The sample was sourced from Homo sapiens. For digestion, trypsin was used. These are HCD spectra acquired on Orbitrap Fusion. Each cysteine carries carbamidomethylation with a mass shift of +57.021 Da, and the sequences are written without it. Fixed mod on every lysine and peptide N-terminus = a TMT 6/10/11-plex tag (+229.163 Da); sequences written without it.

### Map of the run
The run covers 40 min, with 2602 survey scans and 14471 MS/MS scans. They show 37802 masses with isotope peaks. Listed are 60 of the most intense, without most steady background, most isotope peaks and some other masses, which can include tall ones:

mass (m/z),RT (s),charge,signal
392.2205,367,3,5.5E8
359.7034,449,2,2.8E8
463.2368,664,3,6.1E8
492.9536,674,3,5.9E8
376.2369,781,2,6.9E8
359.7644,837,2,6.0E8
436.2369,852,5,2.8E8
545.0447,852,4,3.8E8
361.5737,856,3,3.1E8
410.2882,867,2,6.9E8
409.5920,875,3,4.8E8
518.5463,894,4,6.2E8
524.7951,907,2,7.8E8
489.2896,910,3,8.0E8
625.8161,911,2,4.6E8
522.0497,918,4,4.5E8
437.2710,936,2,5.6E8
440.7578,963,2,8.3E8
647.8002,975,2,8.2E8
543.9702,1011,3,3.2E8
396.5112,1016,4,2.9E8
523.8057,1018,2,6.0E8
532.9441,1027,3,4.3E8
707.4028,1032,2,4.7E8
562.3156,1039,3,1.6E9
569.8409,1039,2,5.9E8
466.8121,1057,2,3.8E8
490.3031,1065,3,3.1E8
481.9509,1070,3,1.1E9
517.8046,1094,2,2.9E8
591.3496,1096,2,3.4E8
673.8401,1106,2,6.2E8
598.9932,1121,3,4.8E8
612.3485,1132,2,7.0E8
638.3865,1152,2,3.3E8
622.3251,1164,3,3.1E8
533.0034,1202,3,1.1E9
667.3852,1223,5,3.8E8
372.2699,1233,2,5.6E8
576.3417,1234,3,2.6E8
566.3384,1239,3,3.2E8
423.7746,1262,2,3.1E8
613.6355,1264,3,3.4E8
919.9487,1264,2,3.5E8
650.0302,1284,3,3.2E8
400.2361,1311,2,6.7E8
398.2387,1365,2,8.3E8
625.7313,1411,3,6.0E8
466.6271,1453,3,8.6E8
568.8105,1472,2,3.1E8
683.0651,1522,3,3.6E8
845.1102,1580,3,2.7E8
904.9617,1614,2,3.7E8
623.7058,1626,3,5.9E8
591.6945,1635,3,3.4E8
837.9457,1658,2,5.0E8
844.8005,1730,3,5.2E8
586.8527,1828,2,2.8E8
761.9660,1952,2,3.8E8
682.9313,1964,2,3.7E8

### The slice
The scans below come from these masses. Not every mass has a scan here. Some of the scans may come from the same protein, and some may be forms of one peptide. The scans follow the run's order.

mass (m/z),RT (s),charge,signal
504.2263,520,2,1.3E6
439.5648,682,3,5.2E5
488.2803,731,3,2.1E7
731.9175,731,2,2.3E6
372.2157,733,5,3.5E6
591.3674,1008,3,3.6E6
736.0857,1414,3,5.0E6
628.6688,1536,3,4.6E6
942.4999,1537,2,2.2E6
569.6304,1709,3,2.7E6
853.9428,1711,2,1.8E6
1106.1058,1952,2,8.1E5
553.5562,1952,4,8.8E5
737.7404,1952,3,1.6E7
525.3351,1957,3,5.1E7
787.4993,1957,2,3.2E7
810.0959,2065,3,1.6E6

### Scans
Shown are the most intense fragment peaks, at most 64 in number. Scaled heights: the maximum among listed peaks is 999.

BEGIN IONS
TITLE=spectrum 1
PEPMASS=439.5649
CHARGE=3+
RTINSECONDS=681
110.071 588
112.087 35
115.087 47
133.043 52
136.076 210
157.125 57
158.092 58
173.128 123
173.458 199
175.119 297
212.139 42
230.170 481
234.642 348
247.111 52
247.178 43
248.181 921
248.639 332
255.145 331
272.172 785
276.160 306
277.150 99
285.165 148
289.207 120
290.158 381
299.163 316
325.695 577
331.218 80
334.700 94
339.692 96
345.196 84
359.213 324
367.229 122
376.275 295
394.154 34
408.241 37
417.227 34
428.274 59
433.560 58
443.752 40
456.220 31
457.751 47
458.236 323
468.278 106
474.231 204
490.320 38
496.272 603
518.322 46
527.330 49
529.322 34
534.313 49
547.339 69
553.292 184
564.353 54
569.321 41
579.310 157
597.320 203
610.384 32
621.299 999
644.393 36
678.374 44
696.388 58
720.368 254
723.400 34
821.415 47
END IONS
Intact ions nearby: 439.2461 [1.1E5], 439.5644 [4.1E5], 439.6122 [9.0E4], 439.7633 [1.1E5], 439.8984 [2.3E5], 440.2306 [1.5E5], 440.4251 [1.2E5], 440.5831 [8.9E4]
Sequences that fit:
  EHTVYGEPR - very high, 99%
Explained peaks: y1 = 175.12 | y2 = 272.17 | y4 = 458.24 | y5 = 621.30 | y6 = 720.37 | y7 = 821.42 | b1 = 359.21 | b2 = 496.27 | b2^2 = 248.64 | b3 = 597.32 | b3^2 = 299.16 | b4 = 696.39 | y1-17 = 158.09 | y2-17 = 255.15 | b3-18 = 579.31 | b3-18^2 = 290.16 | b4-18 = 678.37 | b4-18^2 = 339.69 | a1 = 331.22 | a2 = 468.28 | a3 = 569.32 | precursor-18^3 = 433.56 | imm H = 110.07 | imm R-17 = 112.09 | imm Y = 136.08 | tag ion = 230.17

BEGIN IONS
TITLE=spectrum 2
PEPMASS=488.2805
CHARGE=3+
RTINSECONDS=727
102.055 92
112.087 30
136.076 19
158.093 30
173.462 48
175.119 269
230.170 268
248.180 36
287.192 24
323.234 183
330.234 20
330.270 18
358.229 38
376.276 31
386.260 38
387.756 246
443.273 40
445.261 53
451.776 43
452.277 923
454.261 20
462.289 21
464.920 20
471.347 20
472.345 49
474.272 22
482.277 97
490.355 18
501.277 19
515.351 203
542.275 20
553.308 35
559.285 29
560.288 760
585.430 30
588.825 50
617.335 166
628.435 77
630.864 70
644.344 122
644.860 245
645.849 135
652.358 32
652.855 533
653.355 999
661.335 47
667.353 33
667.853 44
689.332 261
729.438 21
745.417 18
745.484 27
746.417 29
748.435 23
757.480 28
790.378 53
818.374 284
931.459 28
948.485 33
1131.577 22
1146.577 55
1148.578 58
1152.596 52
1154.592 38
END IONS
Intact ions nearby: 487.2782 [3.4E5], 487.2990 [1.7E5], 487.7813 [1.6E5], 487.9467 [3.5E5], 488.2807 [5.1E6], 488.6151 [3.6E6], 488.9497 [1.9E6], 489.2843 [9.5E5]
Sequences that fit:
  GASDEEIKR - very high, 99%
Explained peaks: y1 = 175.12 | y3^2 = 323.23 | y4^2 = 387.76 | y5^2 = 452.28 | y7^2 = 553.31 | y8^2 = 588.83 | b1 = 287.19 | b2 = 358.23 | b3 = 445.26 | b4 = 560.29 | b5 = 689.33 | b6 = 818.37 | b7 = 931.46 | b8^2 = 644.86 | y1-17 = 158.09 | y2-17 = 515.35 | y3-17 = 628.44 | y4-17 = 757.48 | y5-18^2 = 443.27 | y6-17^2 = 501.28 | b4-18 = 542.28 | a2 = 330.23 | a5 = 661.34 | a6 = 790.38 | precursor-18^3 = 482.28 | internal IK = 471.35 | internal EEIK = 729.44 | imm E = 102.06 | imm R-17 = 112.09 | tag ion = 230.17

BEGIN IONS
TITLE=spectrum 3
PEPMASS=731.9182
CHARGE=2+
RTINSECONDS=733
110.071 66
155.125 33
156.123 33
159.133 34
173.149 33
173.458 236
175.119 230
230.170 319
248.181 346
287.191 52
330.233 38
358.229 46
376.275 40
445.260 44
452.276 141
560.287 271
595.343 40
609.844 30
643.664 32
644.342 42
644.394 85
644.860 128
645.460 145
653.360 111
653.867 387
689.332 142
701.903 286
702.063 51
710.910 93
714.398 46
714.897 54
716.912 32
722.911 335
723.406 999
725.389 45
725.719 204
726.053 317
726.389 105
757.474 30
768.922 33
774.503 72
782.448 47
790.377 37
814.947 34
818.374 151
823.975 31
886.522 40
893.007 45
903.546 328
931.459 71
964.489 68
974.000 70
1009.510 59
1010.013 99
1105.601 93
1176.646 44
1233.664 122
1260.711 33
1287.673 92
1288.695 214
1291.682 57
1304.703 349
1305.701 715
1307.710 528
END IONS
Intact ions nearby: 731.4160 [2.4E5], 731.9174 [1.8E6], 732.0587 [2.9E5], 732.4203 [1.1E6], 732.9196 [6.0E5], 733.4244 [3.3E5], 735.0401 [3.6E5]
Same neutral mass as scan 2, in a different charge state and at about the same time. Recurring here: scan 2's b3, b4, b5, b6, b7, b8^2, y1 and y5^2.
Sequences that fit:
  GASDEEIKR - very high, 99%
Explained peaks: y1 = 175.12 | y3 = 645.46 | y4 = 774.50 | y5 = 903.55 | y5^2 = 452.28 | y7 = 1105.60 | y8 = 1176.65 | b1 = 287.19 | b2 = 358.23 | b3 = 445.26 | b4 = 560.29 | b5 = 689.33 | b6 = 818.37 | b7 = 931.46 | b8^2 = 644.86 | y4-17 = 757.47 | y5-17 = 886.52 | a2 = 330.23 | a6 = 790.38 | precursor-18^2 = 722.91 | precursor-17^2 = 723.41 | tag ion = 230.17

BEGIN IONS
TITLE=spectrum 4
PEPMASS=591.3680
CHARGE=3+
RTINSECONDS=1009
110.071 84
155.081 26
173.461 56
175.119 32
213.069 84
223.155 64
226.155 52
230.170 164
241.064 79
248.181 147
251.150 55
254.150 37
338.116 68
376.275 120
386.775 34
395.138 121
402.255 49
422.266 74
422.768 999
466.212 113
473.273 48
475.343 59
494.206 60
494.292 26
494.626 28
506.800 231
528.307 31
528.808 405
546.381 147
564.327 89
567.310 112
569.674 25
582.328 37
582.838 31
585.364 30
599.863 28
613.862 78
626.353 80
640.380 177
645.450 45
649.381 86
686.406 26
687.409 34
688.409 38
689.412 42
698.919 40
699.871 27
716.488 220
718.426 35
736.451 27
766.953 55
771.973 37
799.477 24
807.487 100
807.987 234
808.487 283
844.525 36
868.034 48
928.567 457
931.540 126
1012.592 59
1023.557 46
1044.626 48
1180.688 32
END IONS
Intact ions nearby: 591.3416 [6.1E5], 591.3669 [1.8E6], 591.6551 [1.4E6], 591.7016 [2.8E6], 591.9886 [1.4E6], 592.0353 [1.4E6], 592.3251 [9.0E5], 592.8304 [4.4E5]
Sequences that fit:
  AAKDPDAVAVK - very high, 99%
Explained peaks: y1 = 376.28 | y2 = 475.34 | y3 = 546.38 | y4 = 645.45 | y5 = 716.49 | y7 = 928.57 | y10^2 = 736.45 | b4 = 844.53 | b4^2 = 422.77 | b6^2 = 528.81 | b7^2 = 564.33 | b8^2 = 613.86 | b9^2 = 649.38 | b10^2 = 698.92 | b9-18^2 = 640.38 | precursor-18^3 = 585.36 | tag ion = 230.17

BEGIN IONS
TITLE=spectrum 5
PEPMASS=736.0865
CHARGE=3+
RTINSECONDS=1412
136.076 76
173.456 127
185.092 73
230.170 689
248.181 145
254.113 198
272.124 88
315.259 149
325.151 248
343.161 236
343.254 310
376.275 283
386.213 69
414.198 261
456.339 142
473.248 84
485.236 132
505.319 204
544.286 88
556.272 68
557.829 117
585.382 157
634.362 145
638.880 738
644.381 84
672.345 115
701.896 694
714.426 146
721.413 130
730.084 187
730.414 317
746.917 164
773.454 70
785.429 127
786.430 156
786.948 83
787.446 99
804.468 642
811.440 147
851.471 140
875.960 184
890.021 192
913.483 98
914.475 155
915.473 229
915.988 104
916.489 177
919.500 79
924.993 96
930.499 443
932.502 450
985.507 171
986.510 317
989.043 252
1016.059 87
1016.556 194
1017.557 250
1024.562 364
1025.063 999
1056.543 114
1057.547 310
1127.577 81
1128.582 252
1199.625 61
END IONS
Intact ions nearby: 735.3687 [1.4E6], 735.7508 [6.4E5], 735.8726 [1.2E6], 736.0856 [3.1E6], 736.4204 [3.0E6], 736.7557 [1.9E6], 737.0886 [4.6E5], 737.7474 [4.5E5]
Sequences that fit:
  LLEETDKDGLEEK - very high, 99%
Explained peaks: y1 = 376.28 | y2 = 505.32 | y3 = 634.36 | y5 = 804.47 | y6 = 919.50 | y7^2 = 638.88 | y9^2 = 746.92 | y10^2 = 811.44 | y11^2 = 875.96 | y12^2 = 932.50 | b1 = 343.25 | b2 = 456.34 | b3 = 585.38 | b4 = 714.43 | b6 = 930.50 | b7^2 = 644.38 | b8^2 = 701.90 | b9^2 = 730.41 | b10^2 = 786.95 | b11^2 = 851.47 | b12^2 = 915.99 | y5-17 = 787.45 | a1 = 315.26 | precursor-18^3 = 730.08 | tag ion = 230.17 | b12^2 M+1 = 916.49

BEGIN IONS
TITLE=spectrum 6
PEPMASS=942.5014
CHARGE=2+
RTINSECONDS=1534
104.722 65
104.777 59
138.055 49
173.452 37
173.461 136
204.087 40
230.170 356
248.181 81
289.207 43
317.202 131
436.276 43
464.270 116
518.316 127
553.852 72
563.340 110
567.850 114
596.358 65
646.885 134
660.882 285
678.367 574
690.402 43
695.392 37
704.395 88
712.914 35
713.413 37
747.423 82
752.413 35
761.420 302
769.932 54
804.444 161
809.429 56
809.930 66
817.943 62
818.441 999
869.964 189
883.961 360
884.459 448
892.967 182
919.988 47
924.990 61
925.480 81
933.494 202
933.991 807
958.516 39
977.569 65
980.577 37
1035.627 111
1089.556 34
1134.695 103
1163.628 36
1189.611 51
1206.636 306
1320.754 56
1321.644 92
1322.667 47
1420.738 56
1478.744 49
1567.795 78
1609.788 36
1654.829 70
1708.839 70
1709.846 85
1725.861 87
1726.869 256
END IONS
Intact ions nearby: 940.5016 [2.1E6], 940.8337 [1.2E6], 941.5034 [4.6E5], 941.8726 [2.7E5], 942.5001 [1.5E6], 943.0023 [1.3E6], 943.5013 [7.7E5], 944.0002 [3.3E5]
Sequences that fit:
  SFVDKVGESNNMV - very high, 99%
Explained peaks: y9 = 1206.64 | y11 = 1420.74 | y12 = 1567.80 | b1 = 317.20 | b2 = 464.27 | b3 = 563.34 | b4 = 678.37 | b5 = 1035.63 | b6 = 1134.70 | b6^2 = 567.85 | b7^2 = 596.36 | b8 = 1320.75 | b8^2 = 660.88 | b9^2 = 704.40 | b10^2 = 761.42 | b11^2 = 818.44 | b12^2 = 883.96 | y9-17 = 1189.61 | b9-18^2 = 695.39 | b10-18^2 = 752.41 | b11-18^2 = 809.43 | b11-17^2 = 809.93 | a1 = 289.21 | a2 = 436.28 | precursor-18^2 = 933.49 | precursor-17^2 = 933.99 | tag ion = 230.17 | b12^2 M+1 = 884.46

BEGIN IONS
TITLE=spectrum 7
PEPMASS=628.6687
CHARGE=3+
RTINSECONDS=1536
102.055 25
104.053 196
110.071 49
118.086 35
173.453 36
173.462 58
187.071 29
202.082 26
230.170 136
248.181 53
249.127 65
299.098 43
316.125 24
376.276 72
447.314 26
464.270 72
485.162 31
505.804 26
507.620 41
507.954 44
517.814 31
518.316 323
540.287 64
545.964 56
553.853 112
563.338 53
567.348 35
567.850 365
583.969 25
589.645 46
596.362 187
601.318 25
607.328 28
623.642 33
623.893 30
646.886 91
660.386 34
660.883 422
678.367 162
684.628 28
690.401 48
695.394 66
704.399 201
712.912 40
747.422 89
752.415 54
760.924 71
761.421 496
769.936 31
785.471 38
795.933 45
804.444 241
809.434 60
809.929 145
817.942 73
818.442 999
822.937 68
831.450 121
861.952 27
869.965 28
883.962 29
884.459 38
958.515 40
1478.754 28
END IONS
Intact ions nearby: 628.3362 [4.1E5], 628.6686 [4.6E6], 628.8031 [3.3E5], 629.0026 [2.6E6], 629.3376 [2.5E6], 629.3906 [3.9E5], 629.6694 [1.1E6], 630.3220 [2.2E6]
The same neutral mass as scan 6, at another charge and at about the same time. Recurring here: that scan's b4, b6^2, b7^2, b8^2, b9^2, b10^2, b11^2 and b12^2.
Sequences that fit:
  SFVDKVGESNNMV - very high, 99%
Explained peaks: y1 = 118.09 | y2 = 249.13 | b2 = 464.27 | b3 = 563.34 | b4 = 678.37 | b5^2 = 518.32 | b6^2 = 567.85 | b7^2 = 596.36 | b8^2 = 660.88 | b9^2 = 704.40 | b10^2 = 761.42 | b11^2 = 818.44 | b12^2 = 883.96 | b9-18^2 = 695.39 | b10-18^2 = 752.42 | b11-18^2 = 809.43 | b11-17^2 = 809.93 | internal GE = 187.07 | internal SN = 202.08 | internal SNN = 316.13 | imm E = 102.06 | imm M = 104.05 | tag ion = 230.17 | b12^2 M+1 = 884.46

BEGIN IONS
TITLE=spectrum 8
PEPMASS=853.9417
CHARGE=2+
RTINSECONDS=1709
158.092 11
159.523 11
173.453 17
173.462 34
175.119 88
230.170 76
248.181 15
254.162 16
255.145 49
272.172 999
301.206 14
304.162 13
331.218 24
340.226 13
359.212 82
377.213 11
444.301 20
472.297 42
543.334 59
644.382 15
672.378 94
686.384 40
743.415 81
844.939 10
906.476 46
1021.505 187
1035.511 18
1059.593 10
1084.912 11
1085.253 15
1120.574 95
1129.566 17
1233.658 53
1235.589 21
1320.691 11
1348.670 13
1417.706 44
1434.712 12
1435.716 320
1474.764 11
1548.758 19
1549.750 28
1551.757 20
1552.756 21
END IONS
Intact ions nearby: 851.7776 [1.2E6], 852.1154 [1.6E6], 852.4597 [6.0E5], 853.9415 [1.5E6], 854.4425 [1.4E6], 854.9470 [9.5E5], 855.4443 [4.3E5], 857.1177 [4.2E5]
Sequences that fit:
  EIAEAYDVLSDPR - very high, 99%
Explained peaks: y1 = 175.12 | y2 = 272.17 | y6 = 686.38 | y9 = 1035.51 | y11 = 1235.59 | y12 = 1348.67 | b1 = 359.21 | b2 = 472.30 | b3 = 543.33 | b4 = 672.38 | b5 = 743.42 | b6 = 906.48 | b7 = 1021.51 | b8 = 1120.57 | b9 = 1233.66 | b10 = 1320.69 | b11 = 1435.72 | y1-17 = 158.09 | y2-18 = 254.16 | y2-17 = 255.15 | b11-18 = 1417.71 | a1 = 331.22 | a2 = 444.30 | a4 = 644.38 | precursor-18^2 = 844.94 | tag ion = 230.17

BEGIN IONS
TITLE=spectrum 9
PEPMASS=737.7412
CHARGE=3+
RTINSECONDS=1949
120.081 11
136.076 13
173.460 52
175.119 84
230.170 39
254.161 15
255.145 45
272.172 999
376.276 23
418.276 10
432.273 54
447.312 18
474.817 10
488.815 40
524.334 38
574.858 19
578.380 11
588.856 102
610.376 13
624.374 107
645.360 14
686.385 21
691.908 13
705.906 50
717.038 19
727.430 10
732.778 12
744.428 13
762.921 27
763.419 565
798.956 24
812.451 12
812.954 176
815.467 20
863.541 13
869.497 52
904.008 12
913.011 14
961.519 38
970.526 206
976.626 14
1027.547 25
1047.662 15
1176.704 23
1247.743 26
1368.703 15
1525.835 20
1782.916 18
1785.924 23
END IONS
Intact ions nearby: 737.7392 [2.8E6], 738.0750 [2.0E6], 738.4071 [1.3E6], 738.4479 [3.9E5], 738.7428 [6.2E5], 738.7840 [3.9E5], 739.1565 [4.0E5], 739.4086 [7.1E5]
Relative to scan 8, the neutral mass is about 504.33 Da heavier. The peaks in common include scan 8's y1, y2 and y6. Moved by the same mass: scan 8's b1 to 863.54 (b3 here), b2 to 976.63 (b4 here), b3 to 1047.66 (b5 here), b4 to 1176.70 (b6 here), b5 to 1247.74 (b7 here).
Sequences that fit:
  FKEIAEAYDVLSDPR - very high, 99%
Explained peaks: y1 = 175.12 | y2 = 272.17 | y6 = 686.39 | b3 = 863.54 | b3^2 = 432.27 | b4 = 976.63 | b4^2 = 488.82 | b5 = 1047.66 | b5^2 = 524.33 | b6 = 1176.70 | b6^2 = 588.86 | b7 = 1247.74 | b7^2 = 624.37 | b8^2 = 705.91 | b9 = 1525.84 | b9^2 = 763.42 | b10^2 = 812.95 | b11^2 = 869.50 | b12^2 = 913.01 | b13^2 = 970.53 | y2-18 = 254.16 | y2-17 = 255.15 | b12-18^2 = 904.01 | b13-18^2 = 961.52 | imm F = 120.08 | imm Y = 136.08 | tag ion = 230.17

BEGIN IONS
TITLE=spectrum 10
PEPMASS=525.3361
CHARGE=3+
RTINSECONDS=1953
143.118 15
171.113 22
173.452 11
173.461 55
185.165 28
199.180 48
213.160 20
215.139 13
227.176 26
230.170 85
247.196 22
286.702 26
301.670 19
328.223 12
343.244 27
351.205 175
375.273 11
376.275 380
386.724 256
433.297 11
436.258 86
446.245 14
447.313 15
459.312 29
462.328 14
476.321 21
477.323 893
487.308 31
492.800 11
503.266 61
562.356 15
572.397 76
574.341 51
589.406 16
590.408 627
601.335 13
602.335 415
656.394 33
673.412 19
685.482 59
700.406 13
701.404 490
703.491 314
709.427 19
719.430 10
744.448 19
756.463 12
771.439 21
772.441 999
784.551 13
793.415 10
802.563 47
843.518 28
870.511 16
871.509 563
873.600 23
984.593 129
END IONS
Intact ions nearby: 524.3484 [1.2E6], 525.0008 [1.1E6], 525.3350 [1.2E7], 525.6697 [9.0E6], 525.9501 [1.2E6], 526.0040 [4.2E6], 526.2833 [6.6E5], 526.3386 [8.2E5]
Sequences that fit:
  SEGVVAVLLTK - very high, 99%
Explained peaks: y1 = 376.28 | y2 = 477.32 | y3 = 590.41 | y4 = 703.49 | y5 = 802.56 | y6 = 873.60 | b2 = 446.25 | b3 = 503.27 | b4 = 602.34 | b5 = 701.40 | b6 = 772.44 | b7 = 871.51 | b8 = 984.59 | y2-18 = 459.31 | y3-18 = 572.40 | y3-18^2 = 286.70 | y4-18 = 685.48 | y4-18^2 = 343.24 | y5-18 = 784.55 | a4 = 574.34 | a5 = 673.41 | a6 = 744.45 | a7 = 843.52 | internal VA-28 = 143.12 | internal VA = 171.11 | internal VL-28 = 185.17 | internal LL-28 = 199.18 | internal VL = 213.16 | internal LT = 215.14 | internal LL = 227.18 | internal LLT = 328.22 | tag ion = 230.17

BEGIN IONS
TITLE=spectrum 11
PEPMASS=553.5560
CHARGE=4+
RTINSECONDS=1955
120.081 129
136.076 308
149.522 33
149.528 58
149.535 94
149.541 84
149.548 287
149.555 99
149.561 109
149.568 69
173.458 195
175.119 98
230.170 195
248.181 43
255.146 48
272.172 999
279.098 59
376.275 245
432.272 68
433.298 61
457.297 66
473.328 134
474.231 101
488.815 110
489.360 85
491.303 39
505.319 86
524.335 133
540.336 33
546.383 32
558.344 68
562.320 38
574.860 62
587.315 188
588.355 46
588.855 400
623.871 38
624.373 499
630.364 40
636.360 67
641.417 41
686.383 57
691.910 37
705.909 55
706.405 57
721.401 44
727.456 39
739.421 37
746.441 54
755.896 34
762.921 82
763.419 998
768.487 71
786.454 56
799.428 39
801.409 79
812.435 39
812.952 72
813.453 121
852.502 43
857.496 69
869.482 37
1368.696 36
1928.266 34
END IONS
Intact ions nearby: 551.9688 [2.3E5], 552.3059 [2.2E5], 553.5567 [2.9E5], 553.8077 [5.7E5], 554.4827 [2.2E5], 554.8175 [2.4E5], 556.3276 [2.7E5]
Same neutral mass as scan 9, at another charge and at about the same time. Recurring here: scan 9's b6^2, b7^2, b8^2, b9^2, b10^2, y1, y2 and y6.
Sequences that fit:
  FKEIAEAYDVLSDPR - very high, 99%
Explained peaks: y1 = 175.12 | y2 = 272.17 | y4 = 474.23 | y5 = 587.32 | y6 = 686.38 | y7 = 801.41 | b3^2 = 432.27 | b4^2 = 488.82 | b5^2 = 524.34 | b6^2 = 588.86 | b7^2 = 624.37 | b8^2 = 705.91 | b9^2 = 763.42 | b10^2 = 812.95 | y2-17 = 255.15 | internal YD = 279.10 | imm F = 120.08 | imm Y = 136.08 | tag ion = 230.17 | b8^2 M+1 = 706.41 | b10^2 M+1 = 813.45

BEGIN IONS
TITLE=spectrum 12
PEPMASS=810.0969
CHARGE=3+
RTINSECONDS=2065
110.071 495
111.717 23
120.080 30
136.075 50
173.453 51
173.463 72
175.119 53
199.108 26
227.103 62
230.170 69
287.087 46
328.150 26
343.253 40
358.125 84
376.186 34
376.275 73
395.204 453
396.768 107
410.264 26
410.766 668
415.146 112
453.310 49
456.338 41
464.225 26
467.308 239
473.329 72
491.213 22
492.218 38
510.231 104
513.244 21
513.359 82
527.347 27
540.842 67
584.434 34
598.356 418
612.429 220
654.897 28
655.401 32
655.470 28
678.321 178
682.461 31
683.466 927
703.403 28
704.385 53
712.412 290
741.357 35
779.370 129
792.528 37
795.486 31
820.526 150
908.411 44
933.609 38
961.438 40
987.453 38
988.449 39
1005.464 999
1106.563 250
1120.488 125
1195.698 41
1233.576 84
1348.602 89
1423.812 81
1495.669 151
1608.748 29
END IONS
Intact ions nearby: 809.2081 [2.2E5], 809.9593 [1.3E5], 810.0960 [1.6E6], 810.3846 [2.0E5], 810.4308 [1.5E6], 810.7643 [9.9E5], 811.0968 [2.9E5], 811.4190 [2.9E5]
Sequences that fit:
  LLGVAHLFDLDPETPAN[+0.9840]GYR - very high, 99%
Explained peaks: y1 = 175.12 | y3 = 395.20 | y4 = 510.23 | y6 = 678.32 | y7 = 779.37 | y8 = 908.41 | y9 = 1005.46 | y10 = 1120.49 | y11 = 1233.58 | y12 = 1348.60 | y13 = 1495.67 | y14 = 1608.75 | b1 = 343.25 | b2 = 456.34 | b3 = 513.36 | b4 = 612.43 | b5 = 683.47 | b6 = 820.53 | b6^2 = 410.77 | b7 = 933.61 | b7^2 = 467.31 | b8^2 = 540.84 | b9 = 1195.70 | b9^2 = 598.36 | b10^2 = 654.90 | b11 = 1423.81 | b11^2 = 712.41 | y4-18 = 492.22 | y9-18 = 987.45 | b11-18^2 = 703.40 | a4 = 584.43 | a5 = 655.47 | a6 = 792.53 | internal TP = 199.11 | internal PE = 227.10 | internal PET = 328.15 | internal LFD = 376.19 | internal FDLD = 491.21 | internal HLFD = 513.24 | imm H = 110.07 | imm F = 120.08 | imm Y = 136.08 | tag ion = 230.17 | b10^2 M+1 = 655.40 | y9-18 M+1 = 988.45

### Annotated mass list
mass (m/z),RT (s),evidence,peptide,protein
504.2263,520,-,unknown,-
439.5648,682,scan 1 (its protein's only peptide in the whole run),EHTVYGEPR,MAGEA4 (rests on one peptide)
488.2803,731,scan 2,GASDEEIKR,DNAJB1
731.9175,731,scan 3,GASDEEIKR,DNAJB1
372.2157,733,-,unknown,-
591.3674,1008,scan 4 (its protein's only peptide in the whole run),AAKDPDAVAVK,FAM24A (rests on one peptide)
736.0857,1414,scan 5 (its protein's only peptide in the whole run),LLEETDKDGLEEK,CFAP69 (rests on one peptide)
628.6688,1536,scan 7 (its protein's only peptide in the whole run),SFVDKVGESNNMV,GOLT1B (rests on one peptide)
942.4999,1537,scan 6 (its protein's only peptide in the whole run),SFVDKVGESNNMV,GOLT1B (rests on one peptide)
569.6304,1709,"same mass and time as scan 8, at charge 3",EIAEAYDVLSDPR,DNAJB1
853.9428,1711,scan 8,EIAEAYDVLSDPR,DNAJB1
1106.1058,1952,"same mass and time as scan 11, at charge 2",FKEIAEAYDVLSDPR,DNAJB1
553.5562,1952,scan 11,FKEIAEAYDVLSDPR,DNAJB1
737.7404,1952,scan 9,FKEIAEAYDVLSDPR,DNAJB1
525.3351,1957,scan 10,SEGVVAVLLTK,FASN
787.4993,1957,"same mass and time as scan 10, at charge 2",SEGVVAVLLTK,FASN
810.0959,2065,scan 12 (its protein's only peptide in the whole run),LLGVAHLFDLDPETPAN[+0.9840]GYR,LIPE (rests on one peptide)

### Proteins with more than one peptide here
- Scans 2, 3, 8, 9 and 11: 3 peptides of DnaJ homolog subfamily B member 1 (DNAJB1, P25685). These scans cover residues 14-22 and 45-59 of its 340 residues.